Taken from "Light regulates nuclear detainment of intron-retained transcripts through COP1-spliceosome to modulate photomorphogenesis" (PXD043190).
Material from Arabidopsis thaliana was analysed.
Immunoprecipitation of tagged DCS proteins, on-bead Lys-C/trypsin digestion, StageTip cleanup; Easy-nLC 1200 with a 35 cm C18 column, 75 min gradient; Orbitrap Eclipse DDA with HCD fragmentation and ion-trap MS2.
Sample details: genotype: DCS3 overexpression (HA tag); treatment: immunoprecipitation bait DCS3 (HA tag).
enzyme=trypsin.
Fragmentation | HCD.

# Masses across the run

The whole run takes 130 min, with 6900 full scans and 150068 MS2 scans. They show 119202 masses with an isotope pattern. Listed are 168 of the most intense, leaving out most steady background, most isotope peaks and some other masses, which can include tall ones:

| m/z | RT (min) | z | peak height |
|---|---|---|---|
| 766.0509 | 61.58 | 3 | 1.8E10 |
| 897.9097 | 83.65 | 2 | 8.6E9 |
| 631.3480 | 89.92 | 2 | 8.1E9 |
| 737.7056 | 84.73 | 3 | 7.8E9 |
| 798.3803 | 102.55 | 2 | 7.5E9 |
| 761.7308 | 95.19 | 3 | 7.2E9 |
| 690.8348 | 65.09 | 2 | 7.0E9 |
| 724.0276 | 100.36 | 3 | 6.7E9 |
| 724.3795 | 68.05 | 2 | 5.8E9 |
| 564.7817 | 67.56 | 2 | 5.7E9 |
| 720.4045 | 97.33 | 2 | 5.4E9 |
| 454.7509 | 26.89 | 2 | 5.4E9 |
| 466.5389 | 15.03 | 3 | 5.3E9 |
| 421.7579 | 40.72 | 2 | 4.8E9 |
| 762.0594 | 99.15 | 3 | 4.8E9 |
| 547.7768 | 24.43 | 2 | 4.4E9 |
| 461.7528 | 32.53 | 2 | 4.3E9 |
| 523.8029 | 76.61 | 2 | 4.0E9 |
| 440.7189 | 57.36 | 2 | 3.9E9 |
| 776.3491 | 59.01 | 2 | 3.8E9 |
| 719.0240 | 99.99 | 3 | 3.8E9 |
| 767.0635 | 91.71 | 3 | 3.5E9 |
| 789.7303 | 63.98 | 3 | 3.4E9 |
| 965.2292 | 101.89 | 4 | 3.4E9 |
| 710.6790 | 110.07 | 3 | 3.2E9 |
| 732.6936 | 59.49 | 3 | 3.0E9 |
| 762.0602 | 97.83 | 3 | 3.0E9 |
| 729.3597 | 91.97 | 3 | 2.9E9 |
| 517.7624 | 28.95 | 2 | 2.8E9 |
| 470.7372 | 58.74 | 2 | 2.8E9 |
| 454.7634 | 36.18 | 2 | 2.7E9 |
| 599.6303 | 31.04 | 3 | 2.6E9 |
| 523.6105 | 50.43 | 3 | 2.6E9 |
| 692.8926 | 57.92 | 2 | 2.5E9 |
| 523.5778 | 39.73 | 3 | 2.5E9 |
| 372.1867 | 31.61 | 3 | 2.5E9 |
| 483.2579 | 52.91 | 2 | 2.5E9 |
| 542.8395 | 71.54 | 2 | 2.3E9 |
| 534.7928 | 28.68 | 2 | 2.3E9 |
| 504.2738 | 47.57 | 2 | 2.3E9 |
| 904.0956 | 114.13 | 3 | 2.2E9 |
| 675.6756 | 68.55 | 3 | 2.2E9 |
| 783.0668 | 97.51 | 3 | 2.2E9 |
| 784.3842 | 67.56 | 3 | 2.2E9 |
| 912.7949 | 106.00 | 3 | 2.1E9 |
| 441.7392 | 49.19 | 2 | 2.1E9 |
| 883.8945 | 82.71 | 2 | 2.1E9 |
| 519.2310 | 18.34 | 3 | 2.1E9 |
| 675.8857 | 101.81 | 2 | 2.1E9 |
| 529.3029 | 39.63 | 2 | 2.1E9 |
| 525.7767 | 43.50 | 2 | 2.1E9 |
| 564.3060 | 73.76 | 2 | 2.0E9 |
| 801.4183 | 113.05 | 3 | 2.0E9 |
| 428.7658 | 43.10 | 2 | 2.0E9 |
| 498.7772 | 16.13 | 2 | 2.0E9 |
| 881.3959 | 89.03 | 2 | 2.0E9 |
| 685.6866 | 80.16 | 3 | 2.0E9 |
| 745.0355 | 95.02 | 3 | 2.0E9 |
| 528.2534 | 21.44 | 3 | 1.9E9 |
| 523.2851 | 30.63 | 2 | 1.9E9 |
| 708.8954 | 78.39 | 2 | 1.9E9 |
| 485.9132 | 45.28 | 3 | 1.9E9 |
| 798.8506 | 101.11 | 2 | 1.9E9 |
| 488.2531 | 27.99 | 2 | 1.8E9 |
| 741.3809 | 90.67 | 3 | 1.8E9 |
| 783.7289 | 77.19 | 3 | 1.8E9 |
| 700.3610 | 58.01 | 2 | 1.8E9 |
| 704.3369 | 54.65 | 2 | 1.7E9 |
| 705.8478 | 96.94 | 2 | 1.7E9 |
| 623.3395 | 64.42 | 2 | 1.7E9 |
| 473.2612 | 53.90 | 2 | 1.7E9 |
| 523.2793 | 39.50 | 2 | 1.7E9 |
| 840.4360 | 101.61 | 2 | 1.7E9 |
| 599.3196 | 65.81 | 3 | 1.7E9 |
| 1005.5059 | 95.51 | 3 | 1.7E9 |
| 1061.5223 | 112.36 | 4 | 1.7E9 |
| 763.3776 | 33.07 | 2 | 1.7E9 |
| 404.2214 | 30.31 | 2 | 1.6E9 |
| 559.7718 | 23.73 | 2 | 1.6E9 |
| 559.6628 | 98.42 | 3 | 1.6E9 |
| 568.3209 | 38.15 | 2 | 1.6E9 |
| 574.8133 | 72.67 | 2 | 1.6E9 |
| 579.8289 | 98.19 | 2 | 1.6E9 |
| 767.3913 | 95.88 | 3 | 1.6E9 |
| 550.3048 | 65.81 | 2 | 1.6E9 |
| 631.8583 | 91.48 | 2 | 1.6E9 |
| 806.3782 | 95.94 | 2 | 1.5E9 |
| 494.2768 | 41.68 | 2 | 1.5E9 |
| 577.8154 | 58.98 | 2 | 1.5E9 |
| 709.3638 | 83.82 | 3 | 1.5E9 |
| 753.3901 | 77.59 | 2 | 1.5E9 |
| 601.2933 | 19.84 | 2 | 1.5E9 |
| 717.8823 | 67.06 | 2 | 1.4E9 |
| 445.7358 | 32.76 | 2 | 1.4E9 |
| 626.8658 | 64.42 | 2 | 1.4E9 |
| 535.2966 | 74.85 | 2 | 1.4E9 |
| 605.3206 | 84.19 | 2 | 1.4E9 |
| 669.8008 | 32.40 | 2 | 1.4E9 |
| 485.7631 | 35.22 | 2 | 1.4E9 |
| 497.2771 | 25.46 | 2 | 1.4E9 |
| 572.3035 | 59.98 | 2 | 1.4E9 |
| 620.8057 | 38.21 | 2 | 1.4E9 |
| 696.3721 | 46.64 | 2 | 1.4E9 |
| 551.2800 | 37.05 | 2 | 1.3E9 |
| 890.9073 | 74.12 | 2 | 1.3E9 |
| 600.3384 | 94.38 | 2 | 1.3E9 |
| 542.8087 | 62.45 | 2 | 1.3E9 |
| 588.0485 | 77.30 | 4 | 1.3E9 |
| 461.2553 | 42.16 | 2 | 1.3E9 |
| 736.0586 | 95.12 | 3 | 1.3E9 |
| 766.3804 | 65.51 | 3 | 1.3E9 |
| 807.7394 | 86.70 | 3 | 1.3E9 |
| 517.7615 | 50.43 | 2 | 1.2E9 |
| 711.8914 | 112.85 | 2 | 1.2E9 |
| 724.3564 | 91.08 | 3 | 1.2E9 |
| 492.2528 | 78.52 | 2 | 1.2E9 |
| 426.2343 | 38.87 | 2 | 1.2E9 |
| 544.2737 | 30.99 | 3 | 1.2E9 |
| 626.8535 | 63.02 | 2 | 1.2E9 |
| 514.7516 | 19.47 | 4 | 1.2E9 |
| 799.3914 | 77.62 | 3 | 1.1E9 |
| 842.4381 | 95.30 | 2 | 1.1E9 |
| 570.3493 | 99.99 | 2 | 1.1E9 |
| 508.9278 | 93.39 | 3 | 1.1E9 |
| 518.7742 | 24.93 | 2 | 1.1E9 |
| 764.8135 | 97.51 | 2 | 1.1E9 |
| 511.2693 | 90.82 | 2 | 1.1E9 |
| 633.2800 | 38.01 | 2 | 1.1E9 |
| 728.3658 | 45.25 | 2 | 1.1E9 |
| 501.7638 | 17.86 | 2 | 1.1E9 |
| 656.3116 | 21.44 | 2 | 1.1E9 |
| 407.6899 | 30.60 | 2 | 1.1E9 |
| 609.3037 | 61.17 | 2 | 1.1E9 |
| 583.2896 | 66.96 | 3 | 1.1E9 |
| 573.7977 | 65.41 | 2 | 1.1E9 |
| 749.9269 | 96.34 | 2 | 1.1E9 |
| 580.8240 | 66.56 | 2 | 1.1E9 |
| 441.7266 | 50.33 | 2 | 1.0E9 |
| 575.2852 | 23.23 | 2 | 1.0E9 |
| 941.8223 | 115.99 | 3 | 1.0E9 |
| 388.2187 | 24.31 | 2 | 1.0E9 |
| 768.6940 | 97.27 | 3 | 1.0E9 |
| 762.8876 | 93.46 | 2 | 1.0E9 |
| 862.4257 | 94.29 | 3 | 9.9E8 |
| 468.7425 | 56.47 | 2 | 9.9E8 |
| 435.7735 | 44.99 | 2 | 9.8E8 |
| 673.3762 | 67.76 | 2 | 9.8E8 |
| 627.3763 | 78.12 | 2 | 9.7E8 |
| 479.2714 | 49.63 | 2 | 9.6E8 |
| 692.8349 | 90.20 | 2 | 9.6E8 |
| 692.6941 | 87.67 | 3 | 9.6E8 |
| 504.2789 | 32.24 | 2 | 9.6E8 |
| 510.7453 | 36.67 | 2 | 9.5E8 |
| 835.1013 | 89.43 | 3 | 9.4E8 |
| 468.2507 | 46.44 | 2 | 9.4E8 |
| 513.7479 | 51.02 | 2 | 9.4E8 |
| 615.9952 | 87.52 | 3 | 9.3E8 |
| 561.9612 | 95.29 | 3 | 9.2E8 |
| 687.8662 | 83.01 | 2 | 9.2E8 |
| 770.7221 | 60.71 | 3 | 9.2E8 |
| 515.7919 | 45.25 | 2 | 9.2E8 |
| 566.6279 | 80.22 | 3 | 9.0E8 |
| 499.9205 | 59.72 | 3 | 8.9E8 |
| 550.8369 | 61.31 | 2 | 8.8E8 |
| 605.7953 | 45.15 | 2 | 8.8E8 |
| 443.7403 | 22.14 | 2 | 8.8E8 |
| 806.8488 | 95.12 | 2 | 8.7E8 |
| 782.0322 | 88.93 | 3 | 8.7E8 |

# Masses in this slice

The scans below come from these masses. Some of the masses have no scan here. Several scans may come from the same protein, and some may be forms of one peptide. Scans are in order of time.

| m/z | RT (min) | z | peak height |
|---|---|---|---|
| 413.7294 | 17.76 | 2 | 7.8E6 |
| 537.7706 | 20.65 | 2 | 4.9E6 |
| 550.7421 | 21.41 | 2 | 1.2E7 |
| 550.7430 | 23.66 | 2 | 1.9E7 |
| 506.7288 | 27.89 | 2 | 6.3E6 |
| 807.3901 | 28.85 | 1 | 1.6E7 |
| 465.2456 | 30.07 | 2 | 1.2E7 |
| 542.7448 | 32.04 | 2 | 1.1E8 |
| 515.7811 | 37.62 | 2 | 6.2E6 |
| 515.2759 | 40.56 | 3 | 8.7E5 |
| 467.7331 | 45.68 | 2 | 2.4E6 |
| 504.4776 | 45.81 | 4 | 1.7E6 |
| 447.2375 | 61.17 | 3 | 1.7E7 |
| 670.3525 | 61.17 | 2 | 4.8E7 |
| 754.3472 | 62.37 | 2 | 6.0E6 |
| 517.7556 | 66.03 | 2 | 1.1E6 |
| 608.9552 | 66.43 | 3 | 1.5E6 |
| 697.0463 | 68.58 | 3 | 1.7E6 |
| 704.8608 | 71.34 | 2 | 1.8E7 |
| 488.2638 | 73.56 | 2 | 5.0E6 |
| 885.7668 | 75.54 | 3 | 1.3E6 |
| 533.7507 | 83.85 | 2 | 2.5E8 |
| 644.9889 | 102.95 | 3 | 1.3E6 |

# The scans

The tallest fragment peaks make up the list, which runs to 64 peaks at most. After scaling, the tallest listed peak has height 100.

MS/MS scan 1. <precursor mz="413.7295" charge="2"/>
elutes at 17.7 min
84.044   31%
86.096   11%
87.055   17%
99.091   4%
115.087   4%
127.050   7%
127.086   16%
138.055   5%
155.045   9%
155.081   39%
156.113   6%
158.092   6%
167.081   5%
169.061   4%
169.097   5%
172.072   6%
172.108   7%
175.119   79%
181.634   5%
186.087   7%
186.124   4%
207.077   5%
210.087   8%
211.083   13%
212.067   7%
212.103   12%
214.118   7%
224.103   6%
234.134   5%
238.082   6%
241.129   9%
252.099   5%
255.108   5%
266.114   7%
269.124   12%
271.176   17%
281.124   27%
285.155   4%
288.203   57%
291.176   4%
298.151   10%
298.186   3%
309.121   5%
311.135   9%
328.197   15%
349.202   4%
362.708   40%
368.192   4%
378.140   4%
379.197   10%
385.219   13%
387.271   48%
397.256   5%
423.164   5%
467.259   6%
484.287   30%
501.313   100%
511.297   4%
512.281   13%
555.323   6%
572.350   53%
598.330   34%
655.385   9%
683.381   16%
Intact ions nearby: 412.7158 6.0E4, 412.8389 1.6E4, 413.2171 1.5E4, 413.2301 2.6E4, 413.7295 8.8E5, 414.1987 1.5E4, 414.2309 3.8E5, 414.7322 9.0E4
Labelled peaks:
175.119 y1+
288.203 y2+
387.271 y3+
501.313 y4+
572.350 y5+
655.385 y6+
328.197 y6++
385.219 y7++
172.072 b2+
255.108 b3+
158.092 y1-NH3+
271.176 y2-NH3+
484.287 y4-NH3+
555.323 y5-NH3+
155.045 b2-NH3+
238.082 b3-NH3+
309.121 b4-NH3+
423.164 b5-NH3+
127.086 internal T(-h2o)A-CO
155.081 internal T(-h2o)A
186.087 internal AN
186.124 internal NV-CO
214.118 internal NV
269.124 internal NT(-h2o)A
285.155 internal ANV
368.192 internal T(-h2o)ANV
86.096 Imm-L/I
87.055 Imm-N
Putative peptide: GNT(-h2o)ANVIR
Probability correct: 90%
Protein: ADP,ATP carrier protein 1, mitochondrial (AAC1, P31167) (or a close relative)

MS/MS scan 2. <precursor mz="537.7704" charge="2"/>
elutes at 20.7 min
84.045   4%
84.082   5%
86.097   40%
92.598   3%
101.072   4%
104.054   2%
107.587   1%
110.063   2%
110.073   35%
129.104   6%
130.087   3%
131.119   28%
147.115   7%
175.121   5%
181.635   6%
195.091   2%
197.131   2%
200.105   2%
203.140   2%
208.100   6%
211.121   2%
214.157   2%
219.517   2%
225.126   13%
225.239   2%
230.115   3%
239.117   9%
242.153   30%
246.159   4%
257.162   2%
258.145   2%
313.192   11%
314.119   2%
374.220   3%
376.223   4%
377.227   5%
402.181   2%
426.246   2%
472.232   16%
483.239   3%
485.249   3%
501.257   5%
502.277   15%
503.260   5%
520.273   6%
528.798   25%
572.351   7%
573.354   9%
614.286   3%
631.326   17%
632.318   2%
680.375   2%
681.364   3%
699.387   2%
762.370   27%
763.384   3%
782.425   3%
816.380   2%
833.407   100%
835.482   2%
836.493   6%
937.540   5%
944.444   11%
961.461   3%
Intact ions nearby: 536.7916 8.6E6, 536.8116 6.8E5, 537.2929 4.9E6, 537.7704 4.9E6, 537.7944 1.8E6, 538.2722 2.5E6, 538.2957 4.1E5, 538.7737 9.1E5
Labelled peaks:
175.121 y1+
246.159 y2+
374.220 y3+
502.277 y4+
631.326 y5+
762.370 y6+
833.407 y7+
961.461 y8+
242.153 b2+
313.192 b3+
485.249 y4-NH3+
816.380 y7-NH3+
944.444 y8-NH3+
472.232 y8-H2O++
225.126 b2-NH3+
214.157 a2+
200.105 internal QA
84.045 Imm-E-H2O
86.097 Imm-L/I
101.072 Imm-Q
104.054 Imm-M
Putative peptide: LQAMEQQAR
Probability correct: 99%
Protein: bZIP transcription factor 29 (BZIP29, Q8H1F0)

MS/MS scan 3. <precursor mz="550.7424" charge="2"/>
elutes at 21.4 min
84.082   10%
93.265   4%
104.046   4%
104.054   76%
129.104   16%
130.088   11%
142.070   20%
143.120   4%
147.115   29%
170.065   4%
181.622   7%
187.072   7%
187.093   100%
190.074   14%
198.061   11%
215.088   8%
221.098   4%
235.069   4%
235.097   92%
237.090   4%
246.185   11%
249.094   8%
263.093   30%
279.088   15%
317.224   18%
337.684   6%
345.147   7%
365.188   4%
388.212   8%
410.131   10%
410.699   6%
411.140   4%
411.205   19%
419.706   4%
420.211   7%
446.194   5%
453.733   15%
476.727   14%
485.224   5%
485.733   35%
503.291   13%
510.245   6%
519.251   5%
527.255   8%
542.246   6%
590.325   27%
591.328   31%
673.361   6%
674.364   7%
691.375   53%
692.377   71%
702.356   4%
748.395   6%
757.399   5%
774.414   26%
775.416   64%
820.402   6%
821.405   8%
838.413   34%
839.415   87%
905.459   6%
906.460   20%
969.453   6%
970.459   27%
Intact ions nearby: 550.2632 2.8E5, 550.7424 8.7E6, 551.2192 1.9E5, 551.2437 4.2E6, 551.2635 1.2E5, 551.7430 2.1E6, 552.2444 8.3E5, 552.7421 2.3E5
Labelled peaks:
147.115 y1+
246.185 y2+
317.224 y3+
503.291 y5+
590.325 y6+
691.375 y7+
838.413 y8+
419.706 y8++
969.453 y9+
263.093 b2+
410.131 b3+
129.104 y1-H2O+
130.088 y1-NH3+
673.361 y7-H2O+
774.414 y8-CH4SO+
820.402 y8-H2O+
905.459 y9-CH4SO+
235.097 a2+
345.147 internal SGEA
84.082 Imm-K-NH3
104.054 Imm-M
Putative peptide: MMM(ox)TSGEAVK
Probability correct: 99%
Protein: ADP,ATP carrier protein 1, mitochondrial (AAC1, P31167) (or a close relative)

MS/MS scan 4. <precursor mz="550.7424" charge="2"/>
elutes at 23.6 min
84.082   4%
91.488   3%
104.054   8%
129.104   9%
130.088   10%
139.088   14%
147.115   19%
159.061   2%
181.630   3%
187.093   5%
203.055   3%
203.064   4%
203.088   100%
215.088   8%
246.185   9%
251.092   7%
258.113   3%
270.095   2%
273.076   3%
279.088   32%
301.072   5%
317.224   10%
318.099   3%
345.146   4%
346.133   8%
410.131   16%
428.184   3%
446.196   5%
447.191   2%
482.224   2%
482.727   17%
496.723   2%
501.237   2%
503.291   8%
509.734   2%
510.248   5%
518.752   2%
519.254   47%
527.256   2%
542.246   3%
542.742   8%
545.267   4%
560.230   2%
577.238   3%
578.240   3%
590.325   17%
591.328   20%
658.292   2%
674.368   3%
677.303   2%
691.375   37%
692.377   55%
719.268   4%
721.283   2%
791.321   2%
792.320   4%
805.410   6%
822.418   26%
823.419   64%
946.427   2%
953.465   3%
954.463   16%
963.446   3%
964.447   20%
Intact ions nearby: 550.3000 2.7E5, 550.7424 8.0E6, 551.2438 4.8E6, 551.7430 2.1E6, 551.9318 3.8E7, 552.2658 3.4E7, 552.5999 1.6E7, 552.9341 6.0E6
The same precursor as scan 3, but 2 min later. A modification may sit on another residue here, which would move the fragments between the two sites. Recurring here: that scan's b3+, y1+, y2+, y3+, y5+, y6+ and y7+.
Labelled peaks:
147.115 y1+
246.185 y2+
317.224 y3+
503.291 y5+
590.325 y6+
691.375 y7+
822.418 y8+
953.465 y9+
279.088 b2+
410.131 b3+
129.104 y1-H2O+
130.088 y1-NH3+
215.088 b2-CH4SO+
346.133 b3-CH4SO+
791.321 b8-CH4SO+
251.092 a2+
518.752 parent-CH4SO++
258.113 internal GEA
345.146 internal SGEA
84.082 Imm-K-NH3
104.054 Imm-M
Putative peptide: M(ox)MMTSGEAVK
Probability correct: 95%
Protein: ADP,ATP carrier protein 1, mitochondrial (AAC1, P31167) (or a close relative)

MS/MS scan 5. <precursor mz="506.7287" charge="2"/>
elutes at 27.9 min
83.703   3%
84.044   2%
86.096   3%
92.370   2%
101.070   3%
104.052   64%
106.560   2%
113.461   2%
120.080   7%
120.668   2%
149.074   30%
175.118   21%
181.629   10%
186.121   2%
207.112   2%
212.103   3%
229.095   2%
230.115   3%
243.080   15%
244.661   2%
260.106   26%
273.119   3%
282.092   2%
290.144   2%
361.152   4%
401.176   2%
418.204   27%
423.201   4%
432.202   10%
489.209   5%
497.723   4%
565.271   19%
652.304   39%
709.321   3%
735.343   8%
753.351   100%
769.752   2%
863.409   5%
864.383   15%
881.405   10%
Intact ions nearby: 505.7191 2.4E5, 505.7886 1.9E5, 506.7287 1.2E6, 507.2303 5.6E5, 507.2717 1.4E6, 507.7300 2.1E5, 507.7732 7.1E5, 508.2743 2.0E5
Labelled peaks:
175.118 y1+
290.144 y2+
418.204 y4+
565.271 y5+
652.304 y6+
753.351 y7+
881.405 y8+
260.106 b2+
361.152 b3+
273.119 y2-NH3+
401.176 y4-NH3+
735.343 y7-H2O+
864.383 y8-NH3+
432.202 y8-H2O++
243.080 b2-NH3+
497.723 parent-H2O++
212.103 internal QT-H2O
230.115 internal QT
84.044 Imm-Q-NH3
101.070 Imm-Q
104.052 Imm-M
120.080 Imm-F
Putative peptide: MQTSFGADR
Probability correct: 99%
Protein: Ribonuclease TUDOR 1 (TSN1, Q8VZG7)

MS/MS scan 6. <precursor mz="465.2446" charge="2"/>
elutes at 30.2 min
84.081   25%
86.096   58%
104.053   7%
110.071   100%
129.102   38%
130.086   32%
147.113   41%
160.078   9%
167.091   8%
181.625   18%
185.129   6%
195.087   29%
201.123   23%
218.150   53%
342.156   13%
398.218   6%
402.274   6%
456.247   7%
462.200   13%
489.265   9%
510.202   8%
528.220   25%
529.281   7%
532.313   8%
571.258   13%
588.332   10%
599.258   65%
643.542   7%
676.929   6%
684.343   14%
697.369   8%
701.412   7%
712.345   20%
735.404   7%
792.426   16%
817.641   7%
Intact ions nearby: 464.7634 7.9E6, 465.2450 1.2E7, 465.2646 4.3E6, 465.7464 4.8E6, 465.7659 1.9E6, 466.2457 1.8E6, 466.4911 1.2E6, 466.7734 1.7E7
Labelled peaks:
147.113 y1+
218.150 y2+
735.404 y7+
792.426 y8+
195.087 b2+
599.258 b6+
712.345 b7+
129.102 y1-H2O+
130.086 y1-NH3+
201.123 y2-NH3+
532.313 y5-NH3+
167.091 a2+
571.258 a6+
684.343 a7+
185.129 internal LA
84.081 Imm-K-NH3
86.096 Imm-L/I
110.071 Imm-H
Putative peptide: HGDAAFLAK
Probability correct: 98%
Protein: Serine/threonine-protein kinase BSK (AXX17_At5g00080, A0A178UJT1)

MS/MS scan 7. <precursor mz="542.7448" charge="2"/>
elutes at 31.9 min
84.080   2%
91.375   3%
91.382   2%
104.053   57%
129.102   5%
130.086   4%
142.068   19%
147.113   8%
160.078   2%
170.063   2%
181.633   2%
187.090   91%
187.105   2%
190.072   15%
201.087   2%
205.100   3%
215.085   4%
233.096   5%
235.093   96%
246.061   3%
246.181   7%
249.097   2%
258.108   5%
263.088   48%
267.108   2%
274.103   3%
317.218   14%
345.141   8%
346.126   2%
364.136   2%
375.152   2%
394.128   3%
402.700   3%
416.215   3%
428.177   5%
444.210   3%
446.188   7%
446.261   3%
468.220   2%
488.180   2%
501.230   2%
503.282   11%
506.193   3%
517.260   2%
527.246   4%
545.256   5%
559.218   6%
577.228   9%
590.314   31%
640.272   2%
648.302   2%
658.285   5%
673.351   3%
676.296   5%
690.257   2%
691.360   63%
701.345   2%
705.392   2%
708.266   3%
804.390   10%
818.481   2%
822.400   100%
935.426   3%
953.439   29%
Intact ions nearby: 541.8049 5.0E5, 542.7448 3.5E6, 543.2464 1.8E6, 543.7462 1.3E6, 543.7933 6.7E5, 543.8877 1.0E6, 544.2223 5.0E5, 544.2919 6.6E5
Relative to scan 3, this peptide measures about 16.00 Da lighter. Recurring here: scan 3's b2+, y1+, y2+, y3+, y5+, y6+ and y7+. Shifted by that mass: scan 3's b3+ to 394.128, y8+ to 822.400, y9+ to 953.439.
Labelled peaks:
147.113 y1+
246.181 y2+
317.218 y3+
446.261 y4+
503.282 y5+
590.314 y6+
691.360 y7+
822.400 y8+
953.439 y9+
263.088 b2+
394.128 b3+
129.102 y1-H2O+
130.086 y1-NH3+
673.351 y7-H2O+
804.390 y8-H2O+
402.700 y8-H2O++
935.426 y9-H2O+
468.220 y9-H2O++
235.093 a2+
201.087 internal EA
205.100 internal MT-CO
215.085 internal MT-H2O
233.096 internal MT
258.108 internal GEA
274.103 internal SGE
345.141 internal SGEA
346.126 internal MMT-H2O
364.136 internal MMT
375.152 internal TSGE
84.080 Imm-K-NH3
104.053 Imm-M
Putative peptide: MMMTSGEAVK
Probability correct: 99%
Protein: ADP,ATP carrier protein 1, mitochondrial (AAC1, P31167) (or a close relative)

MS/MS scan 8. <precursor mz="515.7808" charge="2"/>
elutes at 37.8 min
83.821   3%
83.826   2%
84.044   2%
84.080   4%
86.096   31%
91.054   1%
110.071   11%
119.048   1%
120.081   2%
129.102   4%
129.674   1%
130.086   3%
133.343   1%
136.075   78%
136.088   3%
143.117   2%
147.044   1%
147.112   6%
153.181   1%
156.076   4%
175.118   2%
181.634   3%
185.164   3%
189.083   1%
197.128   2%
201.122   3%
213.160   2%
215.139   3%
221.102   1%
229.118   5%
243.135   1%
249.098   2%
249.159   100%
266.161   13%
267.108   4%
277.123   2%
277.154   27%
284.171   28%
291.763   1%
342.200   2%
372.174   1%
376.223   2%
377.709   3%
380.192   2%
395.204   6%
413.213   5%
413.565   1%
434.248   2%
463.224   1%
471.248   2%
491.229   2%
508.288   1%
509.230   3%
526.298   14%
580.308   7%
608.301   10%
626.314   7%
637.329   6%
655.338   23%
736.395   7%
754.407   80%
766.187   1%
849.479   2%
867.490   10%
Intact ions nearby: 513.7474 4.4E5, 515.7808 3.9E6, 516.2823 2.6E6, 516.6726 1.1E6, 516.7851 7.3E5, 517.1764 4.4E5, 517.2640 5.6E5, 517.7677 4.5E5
Labelled peaks:
147.112 y1+
284.171 y2+
413.213 y3+
526.298 y4+
655.338 y5+
754.407 y6+
377.709 y6++
867.490 y7+
434.248 y7++
277.154 b2+
376.223 b3+
129.102 y1-H2O+
130.086 y1-NH3+
266.161 y2-H2O+
395.204 y3-H2O+
508.288 y4-H2O+
637.329 y5-H2O+
736.395 y6-H2O+
849.479 y7-H2O+
249.159 a2+
185.164 internal IV-CO
201.122 internal VE-CO
213.160 internal IV
215.139 internal EL-CO
229.118 internal VE
243.135 internal EL
249.098 internal EH-H2O
267.108 internal EH
342.200 internal IVE
372.174 internal ELE
380.192 internal LEH
509.230 internal ELEH
84.044 Imm-E-H2O
84.080 Imm-K-NH3
86.096 Imm-L/I
110.071 Imm-H
136.075 Imm-Y
Putative peptide: YIVELEHK
Probability correct: 99%
Protein: bZIP transcription factor 29 (BZIP29, Q8H1F0)

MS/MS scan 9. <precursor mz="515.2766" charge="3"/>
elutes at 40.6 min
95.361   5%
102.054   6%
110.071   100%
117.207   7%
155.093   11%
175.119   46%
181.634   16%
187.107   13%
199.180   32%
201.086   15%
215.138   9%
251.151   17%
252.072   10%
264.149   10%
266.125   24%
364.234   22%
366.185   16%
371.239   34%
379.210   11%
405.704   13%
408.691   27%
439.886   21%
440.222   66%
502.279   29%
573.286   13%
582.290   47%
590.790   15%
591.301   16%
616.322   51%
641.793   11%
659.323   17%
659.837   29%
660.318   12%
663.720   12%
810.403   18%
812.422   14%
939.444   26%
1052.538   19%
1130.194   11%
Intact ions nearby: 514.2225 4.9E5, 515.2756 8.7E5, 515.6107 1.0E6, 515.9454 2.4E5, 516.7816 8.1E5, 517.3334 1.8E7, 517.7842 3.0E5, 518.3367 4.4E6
Labelled peaks:
175.119 y1+
371.239 y3+
502.279 y4+
616.322 y5+
810.403 y7+
405.704 y7++
939.444 y8+
659.323 y11++
439.886 y11+++
364.234 b3+
582.290 y10-NH3++
199.180 a2+
251.151 internal LH
266.125 internal HQ
379.210 internal LHQ
102.054 Imm-E
110.071 Imm-H
Putative peptide: LLHQLEGHNMPVR
Probability correct: 99%
Protein: WD repeat-containing protein VIP3 (VIP3, Q9SZQ5)

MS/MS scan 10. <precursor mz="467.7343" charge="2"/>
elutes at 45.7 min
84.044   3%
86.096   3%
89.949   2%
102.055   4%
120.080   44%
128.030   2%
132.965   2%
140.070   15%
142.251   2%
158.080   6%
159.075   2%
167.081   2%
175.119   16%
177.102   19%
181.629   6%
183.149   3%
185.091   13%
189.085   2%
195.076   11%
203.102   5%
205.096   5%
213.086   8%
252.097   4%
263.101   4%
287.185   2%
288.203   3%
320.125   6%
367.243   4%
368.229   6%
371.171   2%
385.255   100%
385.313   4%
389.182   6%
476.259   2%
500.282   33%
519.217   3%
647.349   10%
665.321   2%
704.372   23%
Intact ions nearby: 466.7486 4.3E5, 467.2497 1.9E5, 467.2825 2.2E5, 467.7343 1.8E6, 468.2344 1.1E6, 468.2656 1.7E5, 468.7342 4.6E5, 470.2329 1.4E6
Labelled peaks:
175.119 y1+
288.203 y2+
385.255 y3+
500.282 y4+
647.349 y5+
704.372 y6+
367.243 y3-H2O+
368.229 y3-NH3+
213.086 b2-H2O+
102.055 a1+
203.102 a2+
159.075 internal TG
177.102 internal GF-CO
205.096 internal GF
263.101 internal FD
320.125 internal GFD
84.044 Imm-E-H2O
86.096 Imm-L/I
120.080 Imm-F
Putative peptide: ETGFDPIR
Probability correct: 99%
Protein: Vesicle-associated protein 2-2 (PVA22, B9DHD7)

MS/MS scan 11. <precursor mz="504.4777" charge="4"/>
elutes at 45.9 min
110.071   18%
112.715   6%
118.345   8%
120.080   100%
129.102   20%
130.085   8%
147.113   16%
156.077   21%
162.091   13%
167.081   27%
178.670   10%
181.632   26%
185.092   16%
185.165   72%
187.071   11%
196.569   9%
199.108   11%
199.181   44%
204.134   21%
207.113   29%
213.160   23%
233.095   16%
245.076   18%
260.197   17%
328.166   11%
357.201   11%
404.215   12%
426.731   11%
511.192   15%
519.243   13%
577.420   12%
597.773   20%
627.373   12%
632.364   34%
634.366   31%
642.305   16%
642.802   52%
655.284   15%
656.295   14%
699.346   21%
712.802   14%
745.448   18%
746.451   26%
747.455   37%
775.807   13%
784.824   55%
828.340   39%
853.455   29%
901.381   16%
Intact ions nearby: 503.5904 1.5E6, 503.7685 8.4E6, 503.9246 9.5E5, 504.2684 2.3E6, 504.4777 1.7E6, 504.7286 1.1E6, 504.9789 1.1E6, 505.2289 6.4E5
Labelled peaks:
147.113 y1+
204.134 y2+
404.215 y4+
519.243 y5+
656.295 y6+
901.381 y8+
597.773 y11++
655.284 y12++
712.802 y13++
784.824 y15++
828.340 y16++
213.160 b2+
129.102 y1-H2O+
130.085 y1-NH3+
775.807 y15-H2O++
185.165 a2+
187.071 internal DA
110.071 Imm-H
120.080 Imm-F
Putative peptide: VLFSGSDDGHVNMHDAEGK
Probability correct: 99%
Protein: WD repeat-containing protein VIP3 (VIP3, Q9SZQ5)

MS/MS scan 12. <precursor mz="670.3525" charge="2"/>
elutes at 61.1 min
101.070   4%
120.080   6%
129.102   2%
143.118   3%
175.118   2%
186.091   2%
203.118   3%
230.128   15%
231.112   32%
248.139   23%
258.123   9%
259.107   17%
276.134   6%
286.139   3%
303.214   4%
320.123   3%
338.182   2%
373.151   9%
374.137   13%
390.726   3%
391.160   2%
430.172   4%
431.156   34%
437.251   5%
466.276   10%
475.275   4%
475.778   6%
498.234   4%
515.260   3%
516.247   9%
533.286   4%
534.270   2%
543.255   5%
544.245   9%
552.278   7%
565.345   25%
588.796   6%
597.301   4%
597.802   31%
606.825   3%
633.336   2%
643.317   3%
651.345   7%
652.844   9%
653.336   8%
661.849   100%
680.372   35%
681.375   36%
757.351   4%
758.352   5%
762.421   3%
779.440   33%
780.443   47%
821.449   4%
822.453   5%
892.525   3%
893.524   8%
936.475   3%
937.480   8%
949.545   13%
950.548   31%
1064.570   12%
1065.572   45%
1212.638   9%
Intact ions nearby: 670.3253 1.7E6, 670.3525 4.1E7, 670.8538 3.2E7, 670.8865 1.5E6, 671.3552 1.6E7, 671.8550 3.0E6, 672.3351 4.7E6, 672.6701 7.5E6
Labelled peaks:
303.214 y2+
466.276 y3+
565.345 y4+
680.372 y5+
779.440 y6+
892.525 y7+
949.545 y8+
475.275 y8++
1064.570 y9+
276.134 b2+
391.160 b3+
597.301 b10++
129.102 y1-H2O+
762.421 y6-NH3+
258.123 b2-H2O+
259.107 b2-NH3+
373.151 b3-H2O+
374.137 b3-NH3+
430.172 b4-H2O+
431.156 b4-NH3+
543.255 b5-H2O+
757.351 b7-H2O+
101.070 a1+
248.139 a2+
286.139 internal DGL
320.123 internal FDG
534.270 internal DVYR
120.080 Imm-F
Putative peptide: QFDGLVDVYRK
Probability correct: 99%
Protein: ADP,ATP carrier protein 1, mitochondrial (AAC1, P31167)

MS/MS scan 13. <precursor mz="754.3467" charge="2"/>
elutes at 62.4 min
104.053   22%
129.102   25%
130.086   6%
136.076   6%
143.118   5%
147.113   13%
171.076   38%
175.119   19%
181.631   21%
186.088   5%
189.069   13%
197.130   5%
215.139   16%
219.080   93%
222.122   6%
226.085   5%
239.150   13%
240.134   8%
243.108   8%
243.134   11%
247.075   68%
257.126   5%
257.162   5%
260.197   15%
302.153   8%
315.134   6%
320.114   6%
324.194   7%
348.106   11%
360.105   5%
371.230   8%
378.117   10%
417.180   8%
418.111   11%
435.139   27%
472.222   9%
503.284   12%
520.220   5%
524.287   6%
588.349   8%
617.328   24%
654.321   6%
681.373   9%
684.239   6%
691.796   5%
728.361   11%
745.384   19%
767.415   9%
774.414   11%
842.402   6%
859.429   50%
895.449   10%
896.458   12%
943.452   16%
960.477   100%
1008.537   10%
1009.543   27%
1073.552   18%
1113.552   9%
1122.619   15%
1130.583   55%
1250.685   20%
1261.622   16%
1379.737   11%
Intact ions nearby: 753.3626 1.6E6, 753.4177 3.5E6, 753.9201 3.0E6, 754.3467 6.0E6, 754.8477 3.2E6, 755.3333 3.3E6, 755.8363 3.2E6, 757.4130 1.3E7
Labelled peaks:
147.113 y1+
260.197 y2+
503.284 y4+
617.328 y5+
745.384 y6+
859.429 y7+
960.477 y8+
1073.552 y9+
1130.583 y10+
1261.622 y11+
247.075 b2+
378.117 b3+
435.139 b4+
129.102 y1-H2O+
130.086 y1-NH3+
371.230 y3-H2O+
728.361 y6-NH3+
842.402 y7-NH3+
943.452 y8-NH3+
1113.552 y10-NH3+
360.105 b3-H2O+
219.080 a2+
189.069 internal MG
197.130 internal LT-H2O
215.139 internal LT
243.108 internal NQ
243.134 internal EL
302.153 internal MGL
104.053 Imm-M
Putative peptide: DMMGLTNQNNELK
Probability correct: 99%
Protein: bZIP transcription factor 29 (BZIP29, Q8H1F0)

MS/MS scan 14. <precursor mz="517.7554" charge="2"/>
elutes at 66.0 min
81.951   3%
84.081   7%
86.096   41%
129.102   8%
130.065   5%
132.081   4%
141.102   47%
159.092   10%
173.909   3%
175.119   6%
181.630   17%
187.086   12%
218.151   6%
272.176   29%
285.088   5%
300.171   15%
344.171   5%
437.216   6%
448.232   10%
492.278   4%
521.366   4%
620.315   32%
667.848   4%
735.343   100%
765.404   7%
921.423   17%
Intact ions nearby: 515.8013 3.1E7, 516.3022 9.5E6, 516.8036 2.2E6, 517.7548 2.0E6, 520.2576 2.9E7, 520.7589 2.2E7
Labelled peaks:
175.119 y1+
448.232 y3+
620.315 y5+
735.343 y6+
921.423 y7+
300.171 b2+
344.171 y2-NH3+
272.176 a2+
86.096 Imm-L/I
159.092 Imm-W
Putative peptide: LWDTASWR
Probability correct: 90%
Protein: WD repeat-containing protein VIP3 (VIP3, Q9SZQ5)

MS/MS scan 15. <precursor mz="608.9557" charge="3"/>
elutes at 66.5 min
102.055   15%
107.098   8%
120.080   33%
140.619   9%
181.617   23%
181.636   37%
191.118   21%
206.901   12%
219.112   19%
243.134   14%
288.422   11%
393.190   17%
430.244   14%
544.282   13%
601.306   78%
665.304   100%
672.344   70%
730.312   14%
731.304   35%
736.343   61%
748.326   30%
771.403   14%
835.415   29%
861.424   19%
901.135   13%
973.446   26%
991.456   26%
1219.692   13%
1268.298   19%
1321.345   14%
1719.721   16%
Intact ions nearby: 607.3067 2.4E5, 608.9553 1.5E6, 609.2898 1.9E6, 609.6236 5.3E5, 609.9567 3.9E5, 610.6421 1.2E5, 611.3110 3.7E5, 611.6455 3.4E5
Labelled peaks:
393.190 y3+
665.304 y6+
736.343 y7+
835.415 y8+
219.112 b2+
748.326 b8+
861.424 b9+
430.244 y4-CH4SO+
544.282 y5-CH4SO+
601.306 y6-CH4SO+
672.344 y7-CH4SO+
730.312 b8-H2O+
731.304 b8-NH3+
973.446 b10-NH3+
191.118 a2+
243.134 internal LE
102.055 Imm-E
120.080 Imm-F
Putative peptide: FANAGDTALEVAGNTAM(ox)R
Probability correct: 90%
Protein: At4g25680 (At4g25680, Q9SZZ6)

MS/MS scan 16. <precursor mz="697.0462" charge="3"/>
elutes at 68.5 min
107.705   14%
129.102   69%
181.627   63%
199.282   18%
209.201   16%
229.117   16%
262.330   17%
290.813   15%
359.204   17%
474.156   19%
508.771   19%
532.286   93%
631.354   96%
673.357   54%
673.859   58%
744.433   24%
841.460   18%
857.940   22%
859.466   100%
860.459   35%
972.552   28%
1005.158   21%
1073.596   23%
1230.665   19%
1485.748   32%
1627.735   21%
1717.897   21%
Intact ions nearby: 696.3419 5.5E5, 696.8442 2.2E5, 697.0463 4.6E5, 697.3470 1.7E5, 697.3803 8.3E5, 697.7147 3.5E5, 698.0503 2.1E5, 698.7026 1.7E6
Labelled peaks:
532.286 y5+
631.354 y6+
744.433 y7+
859.466 y8+
972.552 y9+
1073.596 y10+
1485.748 y14+
508.771 b9++
1230.665 b11+
673.357 b12++
841.460 y8-H2O+
229.117 internal LD
673.859 b12++ isotope
Putative peptide: KYALKPDAETLDIVNTAAR
Probability correct: 90%
Protein: hypothetical protein (At3g17020, A0A384KJY5)

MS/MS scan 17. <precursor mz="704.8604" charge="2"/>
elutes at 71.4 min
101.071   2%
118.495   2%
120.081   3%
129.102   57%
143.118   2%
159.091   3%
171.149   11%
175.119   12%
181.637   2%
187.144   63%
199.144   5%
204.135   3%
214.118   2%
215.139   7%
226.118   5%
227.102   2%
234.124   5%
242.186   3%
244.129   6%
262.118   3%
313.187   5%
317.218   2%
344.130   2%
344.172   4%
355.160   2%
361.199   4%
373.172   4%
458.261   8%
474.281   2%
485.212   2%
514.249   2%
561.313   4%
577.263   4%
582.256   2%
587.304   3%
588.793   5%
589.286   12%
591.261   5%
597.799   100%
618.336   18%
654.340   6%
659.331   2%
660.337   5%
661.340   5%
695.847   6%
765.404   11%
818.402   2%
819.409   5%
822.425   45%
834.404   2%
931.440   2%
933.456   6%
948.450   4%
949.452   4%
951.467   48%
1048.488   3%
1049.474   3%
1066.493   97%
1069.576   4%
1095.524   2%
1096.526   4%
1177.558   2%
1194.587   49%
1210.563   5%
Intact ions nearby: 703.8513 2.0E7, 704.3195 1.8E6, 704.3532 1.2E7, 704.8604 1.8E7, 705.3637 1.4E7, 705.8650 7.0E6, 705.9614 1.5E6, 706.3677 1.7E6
Labelled peaks:
175.119 y1+
361.199 y2+
474.281 y3+
561.313 y4+
618.336 y5+
765.404 y6+
822.425 y7+
951.467 y8+
1066.493 y9+
1194.587 y10+
597.799 y10++
654.340 y11++
215.139 b2+
458.261 b4+
587.304 b5+
344.172 y2-NH3+
933.456 y8-H2O+
1048.488 y9-H2O+
1049.474 y9-NH3+
1177.558 y10-NH3+
588.793 y10-H2O++
589.286 y10-NH3++
187.144 a2+
242.186 internal IK
244.129 internal KD
262.118 internal GFG
355.160 internal KDE-H2O
373.172 internal KDE
120.081 Imm-F
159.091 Imm-W
Putative peptide: TIKDEGFGSLWR
Probability correct: 99%
Protein: ADP,ATP carrier protein 1, mitochondrial (AAC1, P31167)

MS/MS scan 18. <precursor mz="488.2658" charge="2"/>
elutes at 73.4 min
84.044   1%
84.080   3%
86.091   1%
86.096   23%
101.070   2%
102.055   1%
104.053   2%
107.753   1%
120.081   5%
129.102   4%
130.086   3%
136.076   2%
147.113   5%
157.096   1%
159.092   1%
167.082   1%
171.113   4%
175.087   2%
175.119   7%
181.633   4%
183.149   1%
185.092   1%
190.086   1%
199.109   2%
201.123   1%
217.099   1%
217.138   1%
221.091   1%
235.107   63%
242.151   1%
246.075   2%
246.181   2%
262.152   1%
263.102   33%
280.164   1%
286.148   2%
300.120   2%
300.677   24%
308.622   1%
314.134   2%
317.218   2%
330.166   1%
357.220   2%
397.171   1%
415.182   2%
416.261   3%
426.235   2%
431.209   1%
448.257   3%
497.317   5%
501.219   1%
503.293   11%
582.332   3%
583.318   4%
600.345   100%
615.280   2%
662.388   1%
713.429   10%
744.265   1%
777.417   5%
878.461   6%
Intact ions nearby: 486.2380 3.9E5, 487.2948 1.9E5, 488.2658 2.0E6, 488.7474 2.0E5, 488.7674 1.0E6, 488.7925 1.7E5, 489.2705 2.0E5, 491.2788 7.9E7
Labelled peaks:
175.119 y1+
416.261 y3+
503.293 y4+
600.345 y5+
300.677 y5++
713.429 y6+
357.220 y6++
263.102 b2+
286.148 y2-NH3+
582.332 y5-H2O+
583.318 y5-NH3+
235.107 a2+
157.096 internal PS-CO
167.082 internal PS-H2O
185.092 internal PS
201.123 internal SL
242.151 internal LQ
426.235 internal PSLQ
84.044 Imm-Q-NH3
86.096 Imm-L/I
101.070 Imm-Q
120.081 Imm-F
Putative peptide: DFLPSLQR
Probability correct: 99%
Protein: Ribonuclease TUDOR 1 (TSN1, Q8VZG7) (or a close relative)

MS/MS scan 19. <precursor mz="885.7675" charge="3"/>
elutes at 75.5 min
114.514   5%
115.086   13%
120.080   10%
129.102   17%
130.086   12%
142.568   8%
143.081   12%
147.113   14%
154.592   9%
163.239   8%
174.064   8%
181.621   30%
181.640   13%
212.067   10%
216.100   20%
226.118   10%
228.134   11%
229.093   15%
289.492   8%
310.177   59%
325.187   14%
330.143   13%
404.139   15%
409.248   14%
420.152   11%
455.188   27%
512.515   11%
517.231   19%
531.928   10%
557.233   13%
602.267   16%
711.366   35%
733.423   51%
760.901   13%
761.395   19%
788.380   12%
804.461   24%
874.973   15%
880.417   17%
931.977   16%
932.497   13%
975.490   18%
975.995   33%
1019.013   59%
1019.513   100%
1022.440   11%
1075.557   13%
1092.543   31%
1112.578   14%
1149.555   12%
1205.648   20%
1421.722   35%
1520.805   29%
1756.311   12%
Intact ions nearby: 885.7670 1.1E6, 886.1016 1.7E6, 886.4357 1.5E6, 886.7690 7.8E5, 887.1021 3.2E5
Labelled peaks:
147.113 y1+
310.177 y2+
409.248 y3+
733.423 y6+
804.461 y7+
1205.648 y11+
1421.722 y13+
711.366 y13++
1520.805 y14+
760.901 y14++
931.977 y17++
975.490 y18++
1019.013 y19++
1092.543 y20++
1149.555 y21++
143.081 b2+
129.102 y1-H2O+
130.086 y1-NH3+
226.118 b3-H2O+
455.188 b5-NH3+
115.086 a2+
216.100 internal TN
228.134 internal NI
229.093 internal NN
325.187 internal PNL
330.143 internal TNN
404.139 internal SSDN
120.080 Imm-F
975.995 y18++ isotope
1019.513 y19++ isotope
Putative peptide: AATNNFSSDNIVSESGEKAPNLVYK
Probability correct: 99%
Protein: Serine/threonine-protein kinase BSK1 (BSK1, Q944A7)

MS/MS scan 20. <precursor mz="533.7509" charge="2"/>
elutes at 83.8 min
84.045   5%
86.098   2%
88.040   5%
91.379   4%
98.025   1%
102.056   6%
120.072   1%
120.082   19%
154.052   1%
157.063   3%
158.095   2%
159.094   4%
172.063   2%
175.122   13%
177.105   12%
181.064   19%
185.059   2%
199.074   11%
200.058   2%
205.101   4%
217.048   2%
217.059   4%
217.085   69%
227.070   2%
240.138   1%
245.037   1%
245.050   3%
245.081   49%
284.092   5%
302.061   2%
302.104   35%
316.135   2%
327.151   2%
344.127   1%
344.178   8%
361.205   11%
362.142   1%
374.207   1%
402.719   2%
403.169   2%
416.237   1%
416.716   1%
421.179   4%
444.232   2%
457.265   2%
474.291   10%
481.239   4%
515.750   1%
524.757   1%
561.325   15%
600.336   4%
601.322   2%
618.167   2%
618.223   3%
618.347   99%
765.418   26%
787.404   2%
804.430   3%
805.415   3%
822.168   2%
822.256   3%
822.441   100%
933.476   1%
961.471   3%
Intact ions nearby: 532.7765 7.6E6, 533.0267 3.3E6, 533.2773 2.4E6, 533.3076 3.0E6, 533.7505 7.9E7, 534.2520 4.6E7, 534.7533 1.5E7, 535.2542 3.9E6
Against scan 17, this peptide measures about 342.22 Da lighter. The peaks in common include that scan's y1+, y2+, y3+, y4+, y5+, y6+ and y7+. Moved by the same mass: scan 17's b5+ to 245.081 (b2+ here).
Labelled peaks:
175.122 y1+
361.205 y2+
474.291 y3+
561.325 y4+
618.347 y5+
765.418 y6+
822.441 y7+
245.081 b2+
302.104 b3+
158.095 y1-NH3+
344.178 y2-NH3+
457.265 y3-NH3+
600.336 y5-H2O+
601.322 y5-NH3+
374.207 y6-H2O++
804.430 y7-H2O+
805.415 y7-NH3+
402.719 y7-H2O++
933.476 y8-H2O+
227.070 b2-H2O+
284.092 b3-H2O+
88.040 a1+
217.085 a2+
524.757 parent-H2O++
177.105 internal GF-CO
205.101 internal GF
444.232 internal GSLW
84.045 Imm-E-H2O
86.098 Imm-L/I
102.056 Imm-E
120.082 Imm-F
159.094 Imm-W
Putative peptide: DEGFGSLWR
Probability correct: 99%
Protein: ADP,ATP carrier protein 1, mitochondrial (AAC1, P31167)

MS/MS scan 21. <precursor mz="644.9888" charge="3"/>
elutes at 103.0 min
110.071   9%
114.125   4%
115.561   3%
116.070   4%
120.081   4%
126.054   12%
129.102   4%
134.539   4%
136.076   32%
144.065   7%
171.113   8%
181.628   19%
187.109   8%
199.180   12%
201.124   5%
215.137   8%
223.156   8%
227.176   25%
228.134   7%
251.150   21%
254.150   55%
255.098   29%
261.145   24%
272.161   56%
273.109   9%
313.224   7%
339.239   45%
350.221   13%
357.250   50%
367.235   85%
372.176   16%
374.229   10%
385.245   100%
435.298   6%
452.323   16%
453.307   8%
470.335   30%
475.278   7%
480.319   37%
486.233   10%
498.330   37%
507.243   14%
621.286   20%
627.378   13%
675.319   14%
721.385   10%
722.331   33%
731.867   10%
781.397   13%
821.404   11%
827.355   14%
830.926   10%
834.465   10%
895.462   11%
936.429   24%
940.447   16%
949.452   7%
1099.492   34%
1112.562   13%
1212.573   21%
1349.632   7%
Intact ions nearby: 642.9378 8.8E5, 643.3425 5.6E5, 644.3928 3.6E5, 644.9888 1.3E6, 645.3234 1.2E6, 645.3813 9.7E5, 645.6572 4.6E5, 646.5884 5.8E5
Labelled peaks:
507.243 y5+
621.286 y6+
722.331 y7+
821.404 y8+
936.429 y9+
1099.492 y10+
1212.573 y11+
1349.632 y12+
675.319 y12++
731.867 y13++
781.397 y14++
830.926 y15++
895.462 y16++
144.065 b1+
273.109 b2+
372.176 b3+
721.385 b6+
834.465 b7+
1112.562 b9+
129.102 y1-H2O+
255.098 b2-H2O+
116.070 a1+
350.221 internal VLH
110.071 Imm-H
136.076 Imm-Y
Putative peptide: (ac)-TEVVLHIYDVTNSGSEK
Probability correct: 99%
Protein: At4g25680 (At4g25680, Q9SZZ6)

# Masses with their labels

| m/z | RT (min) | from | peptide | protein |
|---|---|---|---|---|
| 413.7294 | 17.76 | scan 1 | GNT(-h2o)ANVIR | AAC1 (or a close relative) |
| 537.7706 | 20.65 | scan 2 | LQAMEQQAR | BZIP29 |
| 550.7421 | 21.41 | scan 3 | MMM(ox)TSGEAVK | AAC1 (or a close relative) |
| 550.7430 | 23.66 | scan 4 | M(ox)MMTSGEAVK | AAC1 (or a close relative) |
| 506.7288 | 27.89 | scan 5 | MQTSFGADR | TSN1 |
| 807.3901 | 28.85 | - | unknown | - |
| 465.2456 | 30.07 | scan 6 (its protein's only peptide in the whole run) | HGDAAFLAK | Serine/threonine-protein kinase BSK (A0A178UJT1) (rests on one peptide) |
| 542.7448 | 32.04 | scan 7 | MMMTSGEAVK | AAC1 (or a close relative) |
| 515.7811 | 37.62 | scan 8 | YIVELEHK | BZIP29 |
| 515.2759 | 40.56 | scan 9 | LLHQLEGHNMPVR | VIP3 |
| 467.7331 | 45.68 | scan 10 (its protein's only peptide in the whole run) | ETGFDPIR | PVA22 (rests on one peptide) |
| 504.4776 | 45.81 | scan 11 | VLFSGSDDGHVNMHDAEGK | VIP3 |
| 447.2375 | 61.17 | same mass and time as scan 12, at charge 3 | QFDGLVDVYRK | AAC1 |
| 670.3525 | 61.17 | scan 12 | QFDGLVDVYRK | AAC1 |
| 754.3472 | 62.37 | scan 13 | DMMGLTNQNNELK | BZIP29 |
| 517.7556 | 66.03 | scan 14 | LWDTASWR | VIP3 |
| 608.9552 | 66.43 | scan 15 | FANAGDTALEVAGNTAM(ox)R | At4g25680 (Q9SZZ6) |
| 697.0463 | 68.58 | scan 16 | KYALKPDAETLDIVNTAAR | hypothetical protein (A0A384KJY5) |
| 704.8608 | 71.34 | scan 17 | TIKDEGFGSLWR | AAC1 |
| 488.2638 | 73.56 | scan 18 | DFLPSLQR | TSN1 (or a close relative) |
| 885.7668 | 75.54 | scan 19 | AATNNFSSDNIVSESGEKAPNLVYK | BSK1 |
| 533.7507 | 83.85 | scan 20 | DEGFGSLWR | AAC1 |
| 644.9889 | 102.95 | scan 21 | (ac)-TEVVLHIYDVTNSGSEK | At4g25680 (Q9SZZ6) |

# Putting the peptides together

- Scans 1, 3, 4, 7, 12, 17 and 20: 5 peptides of ADP,ATP carrier protein 1, mitochondrial (AAC1, P31167). These scans cover residues 134-153, 228-238 and 314-323 of its 381 residues. 2 of the peptides could also come from a close relative.
- Scans 2, 8 and 13: 3 peptides of bZIP transcription factor 29 (BZIP29, Q8H1F0). These scans cover residues 418-425, 446-458 and 461-469 of its 547 residues.
- Scans 5 and 18: 2 peptides of Ribonuclease TUDOR 1 (TSN1, Q8VZG7). These scans cover residues 578-585 and 682-690 of its 991 residues. 1 of the peptides could also come from a close relative.
- Scans 9, 11 and 14: 3 peptides of WD repeat-containing protein VIP3 (VIP3, Q9SZQ5). These scans cover residues 129-136, 192-204 and 215-233 of its 321 residues.
- Scans 15 and 21: 2 peptides of At4g25680 (At4g25680, Q9SZZ6). These scans cover residues 2-18 and 138-155 of its 252 residues.